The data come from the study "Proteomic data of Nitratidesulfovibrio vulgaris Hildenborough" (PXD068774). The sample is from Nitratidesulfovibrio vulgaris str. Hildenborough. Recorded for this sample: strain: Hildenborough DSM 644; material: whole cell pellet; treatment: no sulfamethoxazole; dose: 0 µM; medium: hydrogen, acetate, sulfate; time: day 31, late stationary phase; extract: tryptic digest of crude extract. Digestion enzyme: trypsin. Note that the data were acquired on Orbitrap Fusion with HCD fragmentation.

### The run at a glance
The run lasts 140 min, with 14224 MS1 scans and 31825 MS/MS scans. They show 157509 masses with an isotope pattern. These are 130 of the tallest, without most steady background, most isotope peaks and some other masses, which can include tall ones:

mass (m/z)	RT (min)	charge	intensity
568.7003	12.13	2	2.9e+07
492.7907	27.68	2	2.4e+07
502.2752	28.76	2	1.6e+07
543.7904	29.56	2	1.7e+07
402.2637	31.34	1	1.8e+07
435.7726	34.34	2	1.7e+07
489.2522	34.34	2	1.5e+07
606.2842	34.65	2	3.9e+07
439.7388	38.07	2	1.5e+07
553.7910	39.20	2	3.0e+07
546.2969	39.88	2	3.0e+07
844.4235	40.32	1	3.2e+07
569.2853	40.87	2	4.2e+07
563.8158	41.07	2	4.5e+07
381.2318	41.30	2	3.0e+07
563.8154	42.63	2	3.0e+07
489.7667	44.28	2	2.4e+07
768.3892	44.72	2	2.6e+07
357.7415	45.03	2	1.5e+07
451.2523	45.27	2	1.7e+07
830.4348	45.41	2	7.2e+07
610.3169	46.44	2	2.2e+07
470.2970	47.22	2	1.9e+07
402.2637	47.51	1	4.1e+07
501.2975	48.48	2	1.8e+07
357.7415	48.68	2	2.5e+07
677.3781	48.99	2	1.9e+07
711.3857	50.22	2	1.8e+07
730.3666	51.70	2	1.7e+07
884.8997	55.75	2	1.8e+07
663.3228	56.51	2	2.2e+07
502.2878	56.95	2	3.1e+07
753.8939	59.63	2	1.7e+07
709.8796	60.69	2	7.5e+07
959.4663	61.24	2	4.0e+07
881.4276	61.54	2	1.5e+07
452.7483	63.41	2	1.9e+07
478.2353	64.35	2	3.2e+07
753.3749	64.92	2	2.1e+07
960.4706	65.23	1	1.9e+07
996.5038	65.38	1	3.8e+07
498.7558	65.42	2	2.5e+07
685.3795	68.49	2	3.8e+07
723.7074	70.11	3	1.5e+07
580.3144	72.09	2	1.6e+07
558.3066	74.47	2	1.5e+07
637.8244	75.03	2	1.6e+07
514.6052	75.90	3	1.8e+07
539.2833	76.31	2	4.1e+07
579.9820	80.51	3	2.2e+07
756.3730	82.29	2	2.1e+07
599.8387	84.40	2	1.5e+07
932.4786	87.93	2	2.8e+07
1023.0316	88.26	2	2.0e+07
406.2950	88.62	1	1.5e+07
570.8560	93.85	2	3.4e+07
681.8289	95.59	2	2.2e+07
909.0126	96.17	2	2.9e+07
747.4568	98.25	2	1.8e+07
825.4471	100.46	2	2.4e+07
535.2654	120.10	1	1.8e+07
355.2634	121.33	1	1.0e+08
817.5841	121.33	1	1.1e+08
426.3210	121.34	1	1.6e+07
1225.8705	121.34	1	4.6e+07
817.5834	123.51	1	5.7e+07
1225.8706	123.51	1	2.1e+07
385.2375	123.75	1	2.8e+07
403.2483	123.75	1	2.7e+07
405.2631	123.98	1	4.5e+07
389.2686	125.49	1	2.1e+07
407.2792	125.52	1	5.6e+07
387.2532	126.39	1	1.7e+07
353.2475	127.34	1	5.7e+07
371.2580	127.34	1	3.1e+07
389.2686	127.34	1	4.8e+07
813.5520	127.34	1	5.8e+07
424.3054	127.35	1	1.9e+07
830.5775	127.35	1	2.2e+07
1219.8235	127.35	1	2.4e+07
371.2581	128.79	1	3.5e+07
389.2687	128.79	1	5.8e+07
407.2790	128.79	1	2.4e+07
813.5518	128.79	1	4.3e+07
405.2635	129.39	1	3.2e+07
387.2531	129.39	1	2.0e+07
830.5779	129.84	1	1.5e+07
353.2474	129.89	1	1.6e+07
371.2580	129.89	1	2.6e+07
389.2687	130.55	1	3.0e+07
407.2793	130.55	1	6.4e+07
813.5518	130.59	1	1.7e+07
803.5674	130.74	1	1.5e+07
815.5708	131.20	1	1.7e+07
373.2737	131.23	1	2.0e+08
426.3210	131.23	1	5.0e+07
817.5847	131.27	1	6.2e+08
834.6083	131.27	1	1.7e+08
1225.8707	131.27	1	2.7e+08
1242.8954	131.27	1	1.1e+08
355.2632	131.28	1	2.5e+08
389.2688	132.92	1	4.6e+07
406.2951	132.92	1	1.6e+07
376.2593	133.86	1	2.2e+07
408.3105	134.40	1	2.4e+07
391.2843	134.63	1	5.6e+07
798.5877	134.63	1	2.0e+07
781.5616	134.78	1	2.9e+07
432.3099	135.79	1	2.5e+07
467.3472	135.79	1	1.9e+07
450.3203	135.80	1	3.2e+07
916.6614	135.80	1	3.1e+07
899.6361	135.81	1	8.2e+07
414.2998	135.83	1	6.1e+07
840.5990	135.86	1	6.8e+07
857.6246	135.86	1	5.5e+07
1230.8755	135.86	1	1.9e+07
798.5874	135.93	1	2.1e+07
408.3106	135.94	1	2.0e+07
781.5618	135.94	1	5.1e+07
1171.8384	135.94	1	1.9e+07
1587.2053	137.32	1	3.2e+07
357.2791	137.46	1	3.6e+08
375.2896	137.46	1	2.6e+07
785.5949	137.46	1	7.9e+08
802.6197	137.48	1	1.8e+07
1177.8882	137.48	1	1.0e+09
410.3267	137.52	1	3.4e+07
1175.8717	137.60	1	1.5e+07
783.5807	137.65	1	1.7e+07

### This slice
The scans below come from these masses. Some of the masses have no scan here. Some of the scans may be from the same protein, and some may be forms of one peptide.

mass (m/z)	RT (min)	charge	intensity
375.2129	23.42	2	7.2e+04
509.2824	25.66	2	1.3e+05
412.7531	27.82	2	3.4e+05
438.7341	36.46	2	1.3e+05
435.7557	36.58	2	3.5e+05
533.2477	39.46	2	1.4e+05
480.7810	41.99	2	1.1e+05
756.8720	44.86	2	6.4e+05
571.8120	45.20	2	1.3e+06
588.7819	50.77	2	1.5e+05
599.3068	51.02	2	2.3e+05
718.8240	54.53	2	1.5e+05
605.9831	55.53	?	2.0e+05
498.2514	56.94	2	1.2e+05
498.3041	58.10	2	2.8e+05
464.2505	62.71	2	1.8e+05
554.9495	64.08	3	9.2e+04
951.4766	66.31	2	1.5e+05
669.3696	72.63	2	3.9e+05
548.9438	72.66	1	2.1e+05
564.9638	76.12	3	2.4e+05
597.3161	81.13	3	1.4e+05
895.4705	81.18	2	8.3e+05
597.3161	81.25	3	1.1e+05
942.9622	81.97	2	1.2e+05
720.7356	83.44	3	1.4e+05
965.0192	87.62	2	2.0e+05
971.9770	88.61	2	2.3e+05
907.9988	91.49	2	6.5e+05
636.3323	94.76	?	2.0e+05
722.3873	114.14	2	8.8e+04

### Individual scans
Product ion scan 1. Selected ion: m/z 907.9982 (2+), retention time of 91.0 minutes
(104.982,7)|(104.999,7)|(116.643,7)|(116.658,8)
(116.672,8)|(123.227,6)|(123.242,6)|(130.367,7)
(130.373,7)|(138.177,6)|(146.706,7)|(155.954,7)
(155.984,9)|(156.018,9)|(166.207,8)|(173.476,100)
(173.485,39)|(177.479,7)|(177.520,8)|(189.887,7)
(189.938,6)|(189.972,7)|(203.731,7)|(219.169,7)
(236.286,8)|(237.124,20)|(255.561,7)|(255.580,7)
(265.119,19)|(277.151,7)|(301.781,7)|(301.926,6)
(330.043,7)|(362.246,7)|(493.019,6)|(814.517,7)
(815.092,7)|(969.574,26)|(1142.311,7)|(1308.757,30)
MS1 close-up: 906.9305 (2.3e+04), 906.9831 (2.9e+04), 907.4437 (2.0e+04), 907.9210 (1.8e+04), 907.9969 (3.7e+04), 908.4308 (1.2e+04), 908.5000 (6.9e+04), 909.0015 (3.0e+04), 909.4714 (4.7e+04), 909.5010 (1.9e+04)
Interpretation: TYIEPIEPETVAAIIR (tentative)
Assigned peaks: 969.574 is y9; 1308.757 is y12; 265.119 is b2; 237.124 is a2

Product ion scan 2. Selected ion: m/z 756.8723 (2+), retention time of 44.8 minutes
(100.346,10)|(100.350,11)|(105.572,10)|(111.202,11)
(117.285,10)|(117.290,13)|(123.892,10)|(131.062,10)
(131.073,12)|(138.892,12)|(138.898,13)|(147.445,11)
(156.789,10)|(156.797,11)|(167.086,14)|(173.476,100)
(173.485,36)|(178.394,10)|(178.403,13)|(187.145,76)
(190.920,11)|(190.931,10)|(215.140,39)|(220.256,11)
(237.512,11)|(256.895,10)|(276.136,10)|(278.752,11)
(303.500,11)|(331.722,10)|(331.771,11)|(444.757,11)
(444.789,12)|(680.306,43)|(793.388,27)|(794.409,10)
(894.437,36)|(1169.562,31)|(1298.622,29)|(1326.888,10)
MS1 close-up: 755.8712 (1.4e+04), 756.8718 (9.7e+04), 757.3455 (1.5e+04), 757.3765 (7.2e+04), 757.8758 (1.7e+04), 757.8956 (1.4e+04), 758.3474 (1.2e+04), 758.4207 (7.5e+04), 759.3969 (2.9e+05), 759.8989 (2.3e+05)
Interpretation: TIEFQTLSTC[Carbamidomethyl]NAK (good)
Assigned peaks: 680.306 is y6; 793.388 is y7; 894.437 is y8; 1169.562 is y10; 215.140 is b2; 187.145 is a2

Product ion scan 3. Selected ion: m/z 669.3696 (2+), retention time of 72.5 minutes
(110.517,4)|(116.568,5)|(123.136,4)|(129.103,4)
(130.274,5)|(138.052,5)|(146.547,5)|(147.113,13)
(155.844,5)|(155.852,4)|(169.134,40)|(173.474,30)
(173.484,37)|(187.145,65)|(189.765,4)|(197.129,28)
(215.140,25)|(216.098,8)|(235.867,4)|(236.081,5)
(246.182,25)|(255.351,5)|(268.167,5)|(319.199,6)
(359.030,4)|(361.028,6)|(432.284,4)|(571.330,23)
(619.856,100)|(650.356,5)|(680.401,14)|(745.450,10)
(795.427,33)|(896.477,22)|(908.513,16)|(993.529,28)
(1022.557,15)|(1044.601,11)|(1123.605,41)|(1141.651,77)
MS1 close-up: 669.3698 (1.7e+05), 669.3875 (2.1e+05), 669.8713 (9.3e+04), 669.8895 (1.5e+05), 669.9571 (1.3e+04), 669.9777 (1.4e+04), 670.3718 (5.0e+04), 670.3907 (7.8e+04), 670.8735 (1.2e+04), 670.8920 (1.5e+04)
Interpretation: TLTNIDTFLATK (firm)
Assigned peaks: 147.113 is y1; 319.199 is y3; 432.284 is y4; 680.401 is y6; 795.427 is y7; 908.513 is y8; 1022.557 is y9; 1123.605 is y10; 215.140 is b2; 129.103 is y1-18; 197.129 is b2-18; 187.145 is a2
Apparently also in the isolation window: VPPGIEGTIIDVK, charge 2, m/z 669.39; its peaks: 246.182 is y2; 650.356 is b7; 745.450 is y7; 1044.601 is y10; 1141.651 is y11

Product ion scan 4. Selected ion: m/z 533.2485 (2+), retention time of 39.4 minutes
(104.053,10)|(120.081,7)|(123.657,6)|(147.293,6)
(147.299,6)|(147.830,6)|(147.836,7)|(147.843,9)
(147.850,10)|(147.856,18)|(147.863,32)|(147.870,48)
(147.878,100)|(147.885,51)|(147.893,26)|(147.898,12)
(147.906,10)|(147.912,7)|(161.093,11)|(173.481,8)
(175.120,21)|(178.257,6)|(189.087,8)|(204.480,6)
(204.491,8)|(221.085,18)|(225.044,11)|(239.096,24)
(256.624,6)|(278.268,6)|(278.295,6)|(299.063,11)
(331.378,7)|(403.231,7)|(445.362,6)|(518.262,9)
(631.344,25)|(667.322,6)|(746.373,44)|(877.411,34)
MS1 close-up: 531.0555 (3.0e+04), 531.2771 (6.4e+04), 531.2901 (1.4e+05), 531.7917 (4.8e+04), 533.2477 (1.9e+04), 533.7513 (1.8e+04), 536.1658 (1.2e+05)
Interpretation: TSMDLDLDR (firm)
Assigned peaks: 175.120 is y1; 403.231 is y3; 518.262 is y4; 631.344 is y5; 746.373 is y6; 877.411 is y7; 189.087 is b2; 161.093 is a2; 104.053 is imm M

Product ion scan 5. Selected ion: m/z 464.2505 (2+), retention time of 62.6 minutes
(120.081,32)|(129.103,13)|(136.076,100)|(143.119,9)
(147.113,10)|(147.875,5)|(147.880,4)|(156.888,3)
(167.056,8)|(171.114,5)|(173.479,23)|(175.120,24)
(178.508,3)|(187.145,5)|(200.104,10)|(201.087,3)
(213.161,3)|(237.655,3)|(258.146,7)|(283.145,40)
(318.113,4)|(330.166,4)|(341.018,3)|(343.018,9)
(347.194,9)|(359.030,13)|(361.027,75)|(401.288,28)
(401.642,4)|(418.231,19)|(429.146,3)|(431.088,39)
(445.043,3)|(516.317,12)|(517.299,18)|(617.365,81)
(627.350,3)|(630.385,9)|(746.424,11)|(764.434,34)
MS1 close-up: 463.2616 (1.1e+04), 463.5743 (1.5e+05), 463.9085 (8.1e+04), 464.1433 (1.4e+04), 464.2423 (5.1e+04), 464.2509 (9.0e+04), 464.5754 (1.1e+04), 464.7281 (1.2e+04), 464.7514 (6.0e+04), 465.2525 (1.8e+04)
Interpretation: YFTDLIR (good)
Assigned peaks: 175.120 is y1; 401.288 is y3; 516.317 is y4; 617.365 is y5; 764.434 is y6; 746.424 is y6-18; 283.145 is a2; 330.166 is internal TDL; 120.081 is imm F; 136.076 is imm Y

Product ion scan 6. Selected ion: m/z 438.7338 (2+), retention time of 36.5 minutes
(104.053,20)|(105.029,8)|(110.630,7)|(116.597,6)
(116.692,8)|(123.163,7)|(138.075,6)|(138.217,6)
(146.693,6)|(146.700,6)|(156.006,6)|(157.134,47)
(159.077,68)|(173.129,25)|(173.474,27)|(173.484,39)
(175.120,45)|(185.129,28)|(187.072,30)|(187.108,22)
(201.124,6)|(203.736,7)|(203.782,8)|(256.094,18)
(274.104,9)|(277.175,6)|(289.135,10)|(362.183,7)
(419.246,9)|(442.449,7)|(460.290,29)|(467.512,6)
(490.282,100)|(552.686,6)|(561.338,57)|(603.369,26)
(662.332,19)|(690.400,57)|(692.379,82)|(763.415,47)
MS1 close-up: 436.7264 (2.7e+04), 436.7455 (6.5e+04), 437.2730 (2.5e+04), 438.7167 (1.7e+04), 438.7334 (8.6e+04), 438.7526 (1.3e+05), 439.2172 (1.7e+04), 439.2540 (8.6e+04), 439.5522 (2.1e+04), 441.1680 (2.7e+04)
Interpretation: DASIAIMR (firm)
Assigned peaks: 175.120 is y1; 419.246 is y3; 490.282 is y4; 603.369 is y5; 690.400 is y6; 187.072 is b2; 274.104 is b3; 289.135 is y2-17; 256.094 is b3-18; 159.077 is a2; 157.134 is internal IA-28; 173.129 is internal SI-28; 185.129 is internal IA; 201.124 is internal SI; 104.053 is imm M

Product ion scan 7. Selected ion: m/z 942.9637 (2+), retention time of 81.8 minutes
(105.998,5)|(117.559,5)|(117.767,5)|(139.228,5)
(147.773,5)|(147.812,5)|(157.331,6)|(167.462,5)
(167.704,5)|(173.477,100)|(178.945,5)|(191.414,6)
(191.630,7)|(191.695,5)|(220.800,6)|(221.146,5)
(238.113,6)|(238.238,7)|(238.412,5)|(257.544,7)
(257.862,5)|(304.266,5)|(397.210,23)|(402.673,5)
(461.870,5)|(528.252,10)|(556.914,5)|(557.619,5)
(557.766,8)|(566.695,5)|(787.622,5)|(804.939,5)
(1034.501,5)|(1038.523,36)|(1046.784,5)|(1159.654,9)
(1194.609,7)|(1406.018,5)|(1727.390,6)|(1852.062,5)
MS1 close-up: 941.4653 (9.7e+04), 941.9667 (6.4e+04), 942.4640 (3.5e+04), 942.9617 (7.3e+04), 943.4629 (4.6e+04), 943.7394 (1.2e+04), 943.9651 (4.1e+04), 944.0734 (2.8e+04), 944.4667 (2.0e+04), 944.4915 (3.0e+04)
Interpretation: [Gln->pyro-Glu]-QATLMYGVPYSTTVSGAR (tentative)
Assigned peaks: 1038.523 is y10; 1194.609 is y12; 397.210 is b4; 528.252 is b5

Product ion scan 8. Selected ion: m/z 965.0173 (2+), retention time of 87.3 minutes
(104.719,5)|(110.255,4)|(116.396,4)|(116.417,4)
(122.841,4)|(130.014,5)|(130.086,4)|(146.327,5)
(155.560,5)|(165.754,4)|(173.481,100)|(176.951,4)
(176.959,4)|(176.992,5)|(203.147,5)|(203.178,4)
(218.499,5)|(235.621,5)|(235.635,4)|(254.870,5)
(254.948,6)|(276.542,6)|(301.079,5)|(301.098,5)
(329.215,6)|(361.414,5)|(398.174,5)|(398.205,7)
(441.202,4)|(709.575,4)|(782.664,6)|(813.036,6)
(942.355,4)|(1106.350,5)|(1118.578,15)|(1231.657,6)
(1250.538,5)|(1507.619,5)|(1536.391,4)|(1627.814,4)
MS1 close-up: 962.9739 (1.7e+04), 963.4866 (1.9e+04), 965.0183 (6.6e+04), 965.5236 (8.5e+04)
Interpretation: INTNAALLTEETGEALIR (tentative)
Assigned peaks: 1118.578 is y10; 1231.657 is y11

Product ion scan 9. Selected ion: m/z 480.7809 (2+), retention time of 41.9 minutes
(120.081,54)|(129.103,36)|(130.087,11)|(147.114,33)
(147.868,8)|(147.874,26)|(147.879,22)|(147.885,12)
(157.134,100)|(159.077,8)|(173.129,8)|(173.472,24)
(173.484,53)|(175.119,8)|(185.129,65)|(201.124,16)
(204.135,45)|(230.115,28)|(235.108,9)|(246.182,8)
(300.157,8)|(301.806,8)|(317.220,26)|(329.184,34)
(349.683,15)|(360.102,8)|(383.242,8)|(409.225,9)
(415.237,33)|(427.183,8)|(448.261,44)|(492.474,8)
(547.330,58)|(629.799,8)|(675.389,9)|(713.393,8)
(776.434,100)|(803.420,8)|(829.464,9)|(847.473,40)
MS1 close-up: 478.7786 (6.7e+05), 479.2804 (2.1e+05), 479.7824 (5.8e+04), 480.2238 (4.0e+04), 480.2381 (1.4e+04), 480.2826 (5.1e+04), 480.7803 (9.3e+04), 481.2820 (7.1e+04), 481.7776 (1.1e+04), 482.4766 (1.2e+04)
Interpretation: LATQVMLGK (firm)
Assigned peaks: 147.114 is y1; 204.135 is y2; 317.220 is y3; 448.261 is y4; 547.330 is y5; 675.389 is y6; 776.434 is y7; 847.473 is y8; 185.129 is b2; 129.103 is y1-18; 130.087 is y1-17; 829.464 is y8-18; 415.237 is y8-18^2; 157.134 is a2; 230.115 is internal TQ; 329.184 is internal TQV

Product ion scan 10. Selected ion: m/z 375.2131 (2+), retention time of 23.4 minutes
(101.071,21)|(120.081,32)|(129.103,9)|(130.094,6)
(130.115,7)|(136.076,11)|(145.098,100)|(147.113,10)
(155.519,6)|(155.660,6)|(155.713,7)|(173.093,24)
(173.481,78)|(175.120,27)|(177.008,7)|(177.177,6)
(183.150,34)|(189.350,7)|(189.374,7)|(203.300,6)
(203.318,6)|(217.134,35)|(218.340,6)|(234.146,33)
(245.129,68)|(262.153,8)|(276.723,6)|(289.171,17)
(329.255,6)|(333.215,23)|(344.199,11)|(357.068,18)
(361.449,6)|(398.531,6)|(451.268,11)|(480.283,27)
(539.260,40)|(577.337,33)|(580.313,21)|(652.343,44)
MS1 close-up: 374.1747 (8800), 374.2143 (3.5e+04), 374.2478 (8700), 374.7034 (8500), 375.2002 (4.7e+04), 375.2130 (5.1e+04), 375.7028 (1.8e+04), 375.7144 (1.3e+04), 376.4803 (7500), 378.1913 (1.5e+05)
Interpretation: TAPFVSK (firm)
Assigned peaks: 147.113 is y1; 234.146 is y2; 333.215 is y3; 480.283 is y4; 577.337 is y5; 289.171 is y5^2; 173.093 is b2; 129.103 is y1-18; 145.098 is a2; 344.199 is internal PFV; 120.081 is imm F

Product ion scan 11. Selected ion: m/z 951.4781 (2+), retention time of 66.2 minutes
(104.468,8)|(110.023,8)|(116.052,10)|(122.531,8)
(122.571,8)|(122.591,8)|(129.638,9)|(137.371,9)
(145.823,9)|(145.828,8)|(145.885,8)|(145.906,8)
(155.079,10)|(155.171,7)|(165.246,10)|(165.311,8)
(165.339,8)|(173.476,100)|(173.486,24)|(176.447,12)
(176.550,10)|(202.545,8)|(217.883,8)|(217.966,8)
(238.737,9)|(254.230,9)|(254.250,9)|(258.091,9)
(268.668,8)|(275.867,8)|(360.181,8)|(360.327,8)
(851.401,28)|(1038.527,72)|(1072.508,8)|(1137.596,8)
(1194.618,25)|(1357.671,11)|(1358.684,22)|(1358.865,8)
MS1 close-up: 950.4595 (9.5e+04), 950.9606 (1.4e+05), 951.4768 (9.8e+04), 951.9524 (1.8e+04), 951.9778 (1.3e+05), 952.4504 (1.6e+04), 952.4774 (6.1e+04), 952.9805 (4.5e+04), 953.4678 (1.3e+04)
Interpretation: QATLMYGVPYSTTVSGAR (tentative)
Assigned peaks: 1038.527 is y10; 1137.596 is y11; 1194.618 is y12; 1357.671 is y13

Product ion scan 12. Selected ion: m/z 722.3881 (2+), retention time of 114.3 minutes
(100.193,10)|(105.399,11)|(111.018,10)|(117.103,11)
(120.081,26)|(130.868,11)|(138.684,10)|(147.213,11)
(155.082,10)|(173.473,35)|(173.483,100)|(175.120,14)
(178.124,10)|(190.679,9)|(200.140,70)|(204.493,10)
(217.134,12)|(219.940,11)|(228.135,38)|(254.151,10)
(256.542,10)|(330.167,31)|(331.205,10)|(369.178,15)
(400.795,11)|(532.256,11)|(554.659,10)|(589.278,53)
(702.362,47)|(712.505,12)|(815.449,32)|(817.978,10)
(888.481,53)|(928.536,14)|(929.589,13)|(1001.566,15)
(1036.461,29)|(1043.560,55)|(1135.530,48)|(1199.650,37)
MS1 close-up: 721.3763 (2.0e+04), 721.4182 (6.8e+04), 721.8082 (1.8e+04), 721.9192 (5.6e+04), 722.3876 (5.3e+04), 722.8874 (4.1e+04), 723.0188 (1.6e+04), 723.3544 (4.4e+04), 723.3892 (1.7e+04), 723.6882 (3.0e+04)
Interpretation: FPGVDILLGPEMR (firm)
Assigned peaks: 175.120 is y1; 532.256 is y4; 589.278 is y5; 702.362 is y6; 815.449 is y7; 928.536 is y8; 1043.560 is y9; 1199.650 is y11; 217.134 is a2; 254.151 is internal PGV; 369.178 is internal PGVD; 120.081 is imm F

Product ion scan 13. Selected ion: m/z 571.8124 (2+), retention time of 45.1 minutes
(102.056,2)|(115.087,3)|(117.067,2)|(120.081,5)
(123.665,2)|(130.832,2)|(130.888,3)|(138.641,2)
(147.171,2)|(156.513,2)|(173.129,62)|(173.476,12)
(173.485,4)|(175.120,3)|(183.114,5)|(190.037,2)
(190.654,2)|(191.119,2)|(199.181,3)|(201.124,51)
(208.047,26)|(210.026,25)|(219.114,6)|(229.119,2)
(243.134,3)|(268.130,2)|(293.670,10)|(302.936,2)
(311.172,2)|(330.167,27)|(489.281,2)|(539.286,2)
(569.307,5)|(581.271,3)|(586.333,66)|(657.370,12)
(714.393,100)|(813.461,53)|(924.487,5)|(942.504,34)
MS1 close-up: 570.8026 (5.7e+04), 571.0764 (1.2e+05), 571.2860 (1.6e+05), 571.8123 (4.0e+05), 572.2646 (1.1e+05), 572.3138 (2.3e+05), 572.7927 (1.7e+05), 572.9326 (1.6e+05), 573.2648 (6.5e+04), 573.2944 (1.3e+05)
Interpretation: SLEVGAPGLGSR (firm)
Assigned peaks: 175.120 is y1; 489.281 is y5; 586.333 is y6; 293.670 is y6^2; 657.370 is y7; 714.393 is y8; 813.461 is y9; 942.504 is y10; 201.124 is b2; 330.167 is b3; 569.307 is y6-17; 924.487 is y10-18; 183.114 is b2-18; 539.286 is b6-18; 173.129 is a2; 229.119 is internal EV; 243.134 is internal LE; 102.056 is imm E

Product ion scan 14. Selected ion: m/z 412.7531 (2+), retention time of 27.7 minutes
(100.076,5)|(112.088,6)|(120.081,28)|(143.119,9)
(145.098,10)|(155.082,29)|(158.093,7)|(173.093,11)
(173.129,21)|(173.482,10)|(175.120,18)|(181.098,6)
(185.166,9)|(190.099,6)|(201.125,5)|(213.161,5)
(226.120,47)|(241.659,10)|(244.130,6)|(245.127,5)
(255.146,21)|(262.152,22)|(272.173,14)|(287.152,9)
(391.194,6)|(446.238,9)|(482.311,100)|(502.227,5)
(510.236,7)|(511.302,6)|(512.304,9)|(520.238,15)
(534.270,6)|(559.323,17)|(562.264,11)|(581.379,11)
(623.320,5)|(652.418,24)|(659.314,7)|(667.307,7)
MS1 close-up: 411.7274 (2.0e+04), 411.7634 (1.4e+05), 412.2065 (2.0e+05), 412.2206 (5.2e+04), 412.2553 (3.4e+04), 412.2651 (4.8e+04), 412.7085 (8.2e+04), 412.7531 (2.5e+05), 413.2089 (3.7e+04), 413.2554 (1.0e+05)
Interpretation: ATAVPLPR (firm)
Assigned peaks: 175.120 is y1; 272.173 is y2; 482.311 is y4; 241.659 is y4^2; 581.379 is y5; 652.418 is y6; 173.093 is b2; 244.130 is b3; 158.093 is y1-17; 255.146 is y2-17; 155.082 is b2-18; 226.120 is b3-18; 145.098 is a2; 112.088 is imm R-17

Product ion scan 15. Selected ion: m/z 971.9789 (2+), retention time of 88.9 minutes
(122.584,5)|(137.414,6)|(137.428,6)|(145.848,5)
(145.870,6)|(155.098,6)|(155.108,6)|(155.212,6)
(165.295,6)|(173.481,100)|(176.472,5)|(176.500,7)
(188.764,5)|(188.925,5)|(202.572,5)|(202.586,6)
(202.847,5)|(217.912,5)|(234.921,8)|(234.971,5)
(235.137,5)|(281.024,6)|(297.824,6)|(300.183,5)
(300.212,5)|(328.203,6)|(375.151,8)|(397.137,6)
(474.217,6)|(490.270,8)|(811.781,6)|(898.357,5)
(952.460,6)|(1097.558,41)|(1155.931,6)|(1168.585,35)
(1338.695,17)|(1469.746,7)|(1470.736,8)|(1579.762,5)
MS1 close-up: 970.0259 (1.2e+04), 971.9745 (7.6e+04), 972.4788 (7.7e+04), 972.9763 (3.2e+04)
Interpretation: STGEVMGIAPTFEEAYLK (good)
Assigned peaks: 1097.558 is y9; 1168.585 is y10; 1338.695 is y12; 1469.746 is y13; 375.151 is b4; 474.217 is b5

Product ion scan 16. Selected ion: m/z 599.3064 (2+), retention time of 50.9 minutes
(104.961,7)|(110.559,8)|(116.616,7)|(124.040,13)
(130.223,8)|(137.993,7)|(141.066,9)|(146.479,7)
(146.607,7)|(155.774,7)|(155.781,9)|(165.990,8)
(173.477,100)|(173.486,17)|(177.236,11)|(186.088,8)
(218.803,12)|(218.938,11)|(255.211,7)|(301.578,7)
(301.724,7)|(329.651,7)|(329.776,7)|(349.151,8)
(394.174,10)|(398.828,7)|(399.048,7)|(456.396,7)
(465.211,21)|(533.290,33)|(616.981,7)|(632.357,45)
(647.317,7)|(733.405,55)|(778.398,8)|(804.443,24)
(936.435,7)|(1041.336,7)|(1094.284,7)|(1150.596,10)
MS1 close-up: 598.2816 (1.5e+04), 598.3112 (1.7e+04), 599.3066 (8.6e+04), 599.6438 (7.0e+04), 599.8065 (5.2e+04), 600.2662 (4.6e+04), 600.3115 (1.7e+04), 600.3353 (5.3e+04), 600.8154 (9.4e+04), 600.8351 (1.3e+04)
Interpretation: [Gln->pyro-Glu]-QPANATVMNLR (good)
Assigned peaks: 533.290 is y4; 632.357 is y5; 733.405 is y6; 804.443 is y7; 394.174 is b4; 465.211 is b5; 647.317 is b7-18

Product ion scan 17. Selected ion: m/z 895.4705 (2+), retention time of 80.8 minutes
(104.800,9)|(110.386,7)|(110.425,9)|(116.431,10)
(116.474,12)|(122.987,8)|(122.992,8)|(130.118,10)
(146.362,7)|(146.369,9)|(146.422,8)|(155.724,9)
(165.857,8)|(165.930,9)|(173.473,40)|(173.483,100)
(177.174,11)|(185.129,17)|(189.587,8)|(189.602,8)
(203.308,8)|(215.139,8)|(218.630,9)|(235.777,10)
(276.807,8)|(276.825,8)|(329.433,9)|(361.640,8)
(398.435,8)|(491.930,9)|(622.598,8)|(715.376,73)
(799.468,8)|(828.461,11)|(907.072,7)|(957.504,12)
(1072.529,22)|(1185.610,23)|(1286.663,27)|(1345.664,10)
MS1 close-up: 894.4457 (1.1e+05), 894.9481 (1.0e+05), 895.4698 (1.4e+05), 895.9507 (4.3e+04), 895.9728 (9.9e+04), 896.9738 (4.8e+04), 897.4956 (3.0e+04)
Interpretation: LAVGYTLDEIPNDITR (good)
Assigned peaks: 715.376 is y6; 828.461 is y7; 957.504 is y8; 1072.529 is y9; 1185.610 is y10; 185.129 is b2; 1286.663 is b12

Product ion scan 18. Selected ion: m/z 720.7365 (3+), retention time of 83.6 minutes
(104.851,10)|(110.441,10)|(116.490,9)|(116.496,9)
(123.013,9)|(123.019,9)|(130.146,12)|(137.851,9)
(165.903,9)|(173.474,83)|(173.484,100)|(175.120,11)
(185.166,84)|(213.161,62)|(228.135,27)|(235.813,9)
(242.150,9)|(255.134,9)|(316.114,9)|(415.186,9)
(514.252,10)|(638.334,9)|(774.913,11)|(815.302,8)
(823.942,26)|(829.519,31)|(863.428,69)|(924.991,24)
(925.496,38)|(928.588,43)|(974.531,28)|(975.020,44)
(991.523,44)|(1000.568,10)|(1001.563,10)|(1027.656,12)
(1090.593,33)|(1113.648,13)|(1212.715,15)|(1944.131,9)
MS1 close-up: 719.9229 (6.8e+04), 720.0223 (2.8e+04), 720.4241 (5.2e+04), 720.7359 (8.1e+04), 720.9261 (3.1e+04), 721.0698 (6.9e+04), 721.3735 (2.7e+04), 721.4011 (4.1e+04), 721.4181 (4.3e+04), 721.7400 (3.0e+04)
Interpretation: VIVTTVETNIVKPELDYAR (good)
Assigned peaks: 175.120 is y1; 863.428 is y7; 991.523 is y8; 1090.593 is y9; 823.942 is y14^2; 924.991 is y16^2; 974.531 is y17^2; 213.161 is b2; 185.166 is a2; 925.496 is y16^2 M+1
Apparently also in the isolation window: EADVVVGAVLITGAK, charge 2, m/z 721.42; its peaks: 316.114 is b3; 415.186 is b4; 514.252 is b5; 829.519 is y9; 928.588 is y10; 1027.656 is y11

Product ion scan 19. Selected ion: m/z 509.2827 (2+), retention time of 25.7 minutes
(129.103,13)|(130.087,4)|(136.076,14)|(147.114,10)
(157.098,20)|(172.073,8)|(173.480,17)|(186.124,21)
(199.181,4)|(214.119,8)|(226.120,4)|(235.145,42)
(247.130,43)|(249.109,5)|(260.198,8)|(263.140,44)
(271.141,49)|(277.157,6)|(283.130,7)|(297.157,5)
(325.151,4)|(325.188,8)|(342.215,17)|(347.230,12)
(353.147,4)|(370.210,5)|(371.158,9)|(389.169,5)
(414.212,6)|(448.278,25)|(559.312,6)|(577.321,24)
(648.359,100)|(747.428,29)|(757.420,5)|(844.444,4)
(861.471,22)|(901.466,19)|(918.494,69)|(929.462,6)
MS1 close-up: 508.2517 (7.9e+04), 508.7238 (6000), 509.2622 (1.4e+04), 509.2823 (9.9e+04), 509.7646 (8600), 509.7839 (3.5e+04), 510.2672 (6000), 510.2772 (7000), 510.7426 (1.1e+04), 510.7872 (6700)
Interpretation: VGNVAETSIK (firm)
Assigned peaks: 147.114 is y1; 260.198 is y2; 347.230 is y3; 448.278 is y4; 577.321 is y5; 648.359 is y6; 747.428 is y7; 861.471 is y8; 918.494 is y9; 157.098 is b2; 271.141 is b3; 370.210 is b4; 130.087 is y1-17; 559.312 is y5-18; 844.444 is y8-17; 901.466 is y9-17; 129.103 is a2; 342.215 is a4; 172.073 is internal GN; 186.124 is internal NV-28; 214.119 is internal NV; 389.169 is internal AETS

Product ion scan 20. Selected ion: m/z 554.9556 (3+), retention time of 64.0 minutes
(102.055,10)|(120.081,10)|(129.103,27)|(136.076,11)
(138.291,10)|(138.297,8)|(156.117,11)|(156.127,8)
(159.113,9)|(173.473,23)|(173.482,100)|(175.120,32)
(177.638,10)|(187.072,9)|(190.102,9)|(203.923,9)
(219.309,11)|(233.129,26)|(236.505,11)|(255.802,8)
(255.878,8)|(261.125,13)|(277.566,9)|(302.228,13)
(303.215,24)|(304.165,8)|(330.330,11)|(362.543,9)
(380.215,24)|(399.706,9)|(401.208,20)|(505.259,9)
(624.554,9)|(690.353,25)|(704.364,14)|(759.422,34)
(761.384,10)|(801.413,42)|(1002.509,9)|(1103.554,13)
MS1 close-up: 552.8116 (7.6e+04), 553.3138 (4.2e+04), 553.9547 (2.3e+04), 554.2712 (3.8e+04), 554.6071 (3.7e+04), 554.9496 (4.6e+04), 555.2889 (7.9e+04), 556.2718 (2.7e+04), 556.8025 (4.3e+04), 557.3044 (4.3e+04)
Interpretation: VSPYLTNEPLMDKR (good)
Assigned peaks: 175.120 is y1; 303.215 is y2; 759.422 is y6; 380.215 is y6^2; 1002.509 is y8; 1103.554 is y9; 690.353 is y11^2; 159.113 is a2; 102.055 is imm E; 136.076 is imm Y

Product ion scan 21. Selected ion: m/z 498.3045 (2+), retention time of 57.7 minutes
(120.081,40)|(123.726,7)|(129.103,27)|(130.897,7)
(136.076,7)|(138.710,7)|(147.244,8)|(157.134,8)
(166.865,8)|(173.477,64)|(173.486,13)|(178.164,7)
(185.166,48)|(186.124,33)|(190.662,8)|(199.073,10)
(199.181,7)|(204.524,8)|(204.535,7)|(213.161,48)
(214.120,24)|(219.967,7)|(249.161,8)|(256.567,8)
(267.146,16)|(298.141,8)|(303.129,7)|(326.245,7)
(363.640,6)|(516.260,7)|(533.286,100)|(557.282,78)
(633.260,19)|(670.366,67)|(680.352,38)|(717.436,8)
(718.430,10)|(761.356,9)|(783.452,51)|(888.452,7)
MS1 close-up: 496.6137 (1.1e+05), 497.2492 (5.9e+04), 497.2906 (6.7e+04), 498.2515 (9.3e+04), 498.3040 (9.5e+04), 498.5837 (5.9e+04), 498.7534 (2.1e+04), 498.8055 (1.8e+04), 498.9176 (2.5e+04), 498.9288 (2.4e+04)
Interpretation: VIILGGGPNR (good)
Assigned peaks: 557.282 is y6; 670.366 is y7; 783.452 is y8; 213.161 is b2; 326.245 is b3; 185.166 is a2

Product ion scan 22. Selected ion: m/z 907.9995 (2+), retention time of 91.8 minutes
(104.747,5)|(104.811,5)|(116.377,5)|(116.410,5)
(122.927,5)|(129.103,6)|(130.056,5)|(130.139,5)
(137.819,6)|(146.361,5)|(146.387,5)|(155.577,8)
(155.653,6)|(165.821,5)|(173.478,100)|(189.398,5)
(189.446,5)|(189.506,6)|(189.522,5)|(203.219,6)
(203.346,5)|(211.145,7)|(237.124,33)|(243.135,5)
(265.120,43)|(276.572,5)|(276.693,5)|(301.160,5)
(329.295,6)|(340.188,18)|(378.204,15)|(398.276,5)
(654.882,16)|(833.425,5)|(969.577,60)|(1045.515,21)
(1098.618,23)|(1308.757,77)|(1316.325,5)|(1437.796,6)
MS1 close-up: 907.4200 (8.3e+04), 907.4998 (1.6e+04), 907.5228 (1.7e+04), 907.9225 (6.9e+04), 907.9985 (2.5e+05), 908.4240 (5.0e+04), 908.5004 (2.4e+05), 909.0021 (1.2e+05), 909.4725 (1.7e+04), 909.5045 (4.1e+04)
Interpretation: TYIEPIEPETVAAIIR (good)
Assigned peaks: 969.577 is y9; 1098.618 is y10; 1308.757 is y12; 654.882 is y12^2; 1437.796 is y13; 265.120 is b2; 378.204 is b3; 237.124 is a2; 211.145 is internal PI; 243.135 is internal IE; 340.188 is internal IEP

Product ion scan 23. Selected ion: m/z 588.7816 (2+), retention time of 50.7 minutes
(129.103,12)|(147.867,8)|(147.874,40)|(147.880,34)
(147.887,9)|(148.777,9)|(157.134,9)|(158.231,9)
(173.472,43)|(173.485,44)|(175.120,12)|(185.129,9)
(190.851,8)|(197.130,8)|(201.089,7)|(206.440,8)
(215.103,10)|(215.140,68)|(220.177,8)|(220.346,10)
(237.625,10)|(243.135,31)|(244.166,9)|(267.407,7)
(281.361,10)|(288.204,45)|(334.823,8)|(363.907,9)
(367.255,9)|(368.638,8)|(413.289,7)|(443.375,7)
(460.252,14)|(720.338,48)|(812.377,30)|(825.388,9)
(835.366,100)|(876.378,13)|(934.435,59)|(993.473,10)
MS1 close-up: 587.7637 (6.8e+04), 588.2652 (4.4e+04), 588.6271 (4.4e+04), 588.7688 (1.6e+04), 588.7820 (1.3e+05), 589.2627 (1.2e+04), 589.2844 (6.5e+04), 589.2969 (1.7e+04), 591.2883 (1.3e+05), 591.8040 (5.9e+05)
Interpretation: ELVDMEGDLR (firm)
Assigned peaks: 175.120 is y1; 288.204 is y2; 460.252 is y4; 720.338 is y6; 835.366 is y7; 934.435 is y8; 243.135 is b2; 215.140 is a2; 215.103 is internal VD

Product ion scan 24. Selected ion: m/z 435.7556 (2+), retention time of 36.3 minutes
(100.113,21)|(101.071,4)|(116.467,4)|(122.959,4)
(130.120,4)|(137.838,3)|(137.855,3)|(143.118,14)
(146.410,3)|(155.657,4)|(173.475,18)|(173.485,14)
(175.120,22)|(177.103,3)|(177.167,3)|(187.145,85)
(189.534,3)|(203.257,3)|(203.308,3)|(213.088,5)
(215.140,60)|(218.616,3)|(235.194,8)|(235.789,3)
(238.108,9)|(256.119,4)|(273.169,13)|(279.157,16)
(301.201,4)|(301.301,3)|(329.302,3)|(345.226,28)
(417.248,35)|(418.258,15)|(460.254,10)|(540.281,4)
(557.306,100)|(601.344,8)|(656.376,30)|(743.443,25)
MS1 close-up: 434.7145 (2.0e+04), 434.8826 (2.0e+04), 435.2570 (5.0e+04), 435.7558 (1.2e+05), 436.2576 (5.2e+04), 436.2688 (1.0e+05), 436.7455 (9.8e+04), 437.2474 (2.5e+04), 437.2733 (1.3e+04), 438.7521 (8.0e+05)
Interpretation: TLVPDVAR (firm)
Assigned peaks: 175.120 is y1; 345.226 is y3; 460.254 is y4; 557.306 is y5; 279.157 is y5^2; 656.376 is y6; 215.140 is b2; 540.281 is y5-17; 187.145 is a2; 213.088 is internal PD

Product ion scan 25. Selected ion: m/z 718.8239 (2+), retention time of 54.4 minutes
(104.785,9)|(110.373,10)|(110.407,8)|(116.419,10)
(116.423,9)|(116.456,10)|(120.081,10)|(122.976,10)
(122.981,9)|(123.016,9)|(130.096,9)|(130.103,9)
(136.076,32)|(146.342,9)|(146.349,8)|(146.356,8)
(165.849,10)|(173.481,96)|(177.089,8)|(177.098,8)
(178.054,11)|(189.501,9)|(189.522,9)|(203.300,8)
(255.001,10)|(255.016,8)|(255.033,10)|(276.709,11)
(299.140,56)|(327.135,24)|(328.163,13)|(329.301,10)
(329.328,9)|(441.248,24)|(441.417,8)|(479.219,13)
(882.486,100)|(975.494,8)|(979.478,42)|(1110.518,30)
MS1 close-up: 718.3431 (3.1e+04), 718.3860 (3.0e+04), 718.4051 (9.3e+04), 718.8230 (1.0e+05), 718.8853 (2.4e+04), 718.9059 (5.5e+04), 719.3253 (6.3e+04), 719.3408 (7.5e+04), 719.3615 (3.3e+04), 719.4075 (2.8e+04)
Interpretation: YYMPAEGDSYLK (tentative)
Assigned peaks: 979.478 is y9; 1110.518 is y10; 327.135 is b2; 299.140 is a2; 136.076 is imm Y

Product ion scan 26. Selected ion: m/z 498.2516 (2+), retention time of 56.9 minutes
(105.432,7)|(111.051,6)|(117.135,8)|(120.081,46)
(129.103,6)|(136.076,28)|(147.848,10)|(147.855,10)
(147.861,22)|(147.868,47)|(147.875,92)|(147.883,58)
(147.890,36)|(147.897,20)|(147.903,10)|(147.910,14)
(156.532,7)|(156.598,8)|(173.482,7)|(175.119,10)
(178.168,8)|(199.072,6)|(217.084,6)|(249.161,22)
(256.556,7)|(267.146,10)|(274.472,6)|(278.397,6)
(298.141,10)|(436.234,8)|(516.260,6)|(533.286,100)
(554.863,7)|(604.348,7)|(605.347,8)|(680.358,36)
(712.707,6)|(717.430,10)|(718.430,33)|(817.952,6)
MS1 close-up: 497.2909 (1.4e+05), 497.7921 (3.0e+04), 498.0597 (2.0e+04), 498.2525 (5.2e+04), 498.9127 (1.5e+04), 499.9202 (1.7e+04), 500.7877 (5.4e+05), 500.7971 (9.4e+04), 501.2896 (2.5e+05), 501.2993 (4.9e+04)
Interpretation: ESVFPFNR (firm)
Assigned peaks: 175.119 is y1; 436.234 is y3; 533.286 is y4; 267.146 is y4^2; 680.358 is y5; 217.084 is b2; 516.260 is y4-17; 199.072 is b2-18; 298.141 is b3-18; 120.081 is imm F

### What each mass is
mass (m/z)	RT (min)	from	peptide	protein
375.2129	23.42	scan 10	TAPFVSK	carB
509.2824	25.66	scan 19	VGNVAETSIK	Radical SAM domain protein (Q72FN1)
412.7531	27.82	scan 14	ATAVPLPR	carB
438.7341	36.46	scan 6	DASIAIMR	carB
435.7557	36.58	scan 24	TLVPDVAR	carB
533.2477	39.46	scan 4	TSMDLDLDR	Radical SAM domain protein (Q72FN1)
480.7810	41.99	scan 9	LATQVMLGK	carB
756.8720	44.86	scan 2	TIEFQTLSTC[Carbamidomethyl]NAK	Radical SAM domain protein (Q72FN1)
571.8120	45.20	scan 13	SLEVGAPGLGSR	carB
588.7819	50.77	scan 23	ELVDMEGDLR	carB
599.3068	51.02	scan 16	[Gln->pyro-Glu]-QPANATVMNLR	carB
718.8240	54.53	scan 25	YYMPAEGDSYLK (uncertain)	Radical SAM domain protein (Q72FN1), if the peptide is right
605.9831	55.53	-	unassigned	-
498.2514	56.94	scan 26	ESVFPFNR	carB
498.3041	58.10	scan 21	VIILGGGPNR	carB
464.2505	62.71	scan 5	YFTDLIR	Radical SAM domain protein (Q72FN1)
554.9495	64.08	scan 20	VSPYLTNEPLMDKR	Radical SAM domain protein (Q72FN1)
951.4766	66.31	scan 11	QATLMYGVPYSTTVSGAR (uncertain)	carB, if the peptide is right
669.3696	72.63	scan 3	TLTNIDTFLATK	Radical SAM domain protein (Q72FN1)
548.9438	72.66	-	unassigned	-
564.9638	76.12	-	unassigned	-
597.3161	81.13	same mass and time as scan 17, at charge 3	LAVGYTLDEIPNDITR	carB
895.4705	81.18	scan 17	LAVGYTLDEIPNDITR	carB
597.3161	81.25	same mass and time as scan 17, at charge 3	LAVGYTLDEIPNDITR	carB
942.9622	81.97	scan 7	[Gln->pyro-Glu]-QATLMYGVPYSTTVSGAR (uncertain)	carB, if the peptide is right
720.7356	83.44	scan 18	VIVTTVETNIVKPELDYAR	Radical SAM domain protein (Q72FN1)
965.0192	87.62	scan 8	INTNAALLTEETGEALIR (uncertain)	Radical SAM domain protein (Q72FN1), if the peptide is right
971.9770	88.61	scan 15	STGEVMGIAPTFEEAYLK	carB
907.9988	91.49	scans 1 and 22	TYIEPIEPETVAAIIR	carB
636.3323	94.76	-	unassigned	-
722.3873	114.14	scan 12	FPGVDILLGPEMR	carB

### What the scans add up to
- Scans 2, 3, 4, 5, 18, 19 and 20: 7 peptides of Radical SAM domain protein (DVU_0182, Q72FN1). These scans cover residues 34-46, 84-97, 154-174, 184-202, 267-276 and 283-289 of its 307 residues. Scans 8 and 25 may belong here too.
- Scans 6, 9, 10, 12, 13, 14, 15, 16, 17, 21, 22, 23, 24 and 26: 14 peptides of Carbamoyl phosphate synthase large chain (carB, Q72FQ1). These scans cover residues 64-79, 266-273, 326-341, 400-411, 466-475, 566-575, 693-703, 853-876, 896-934 and 959-966 of its 1077 residues. Scans 1, 7 and 11 may belong here too.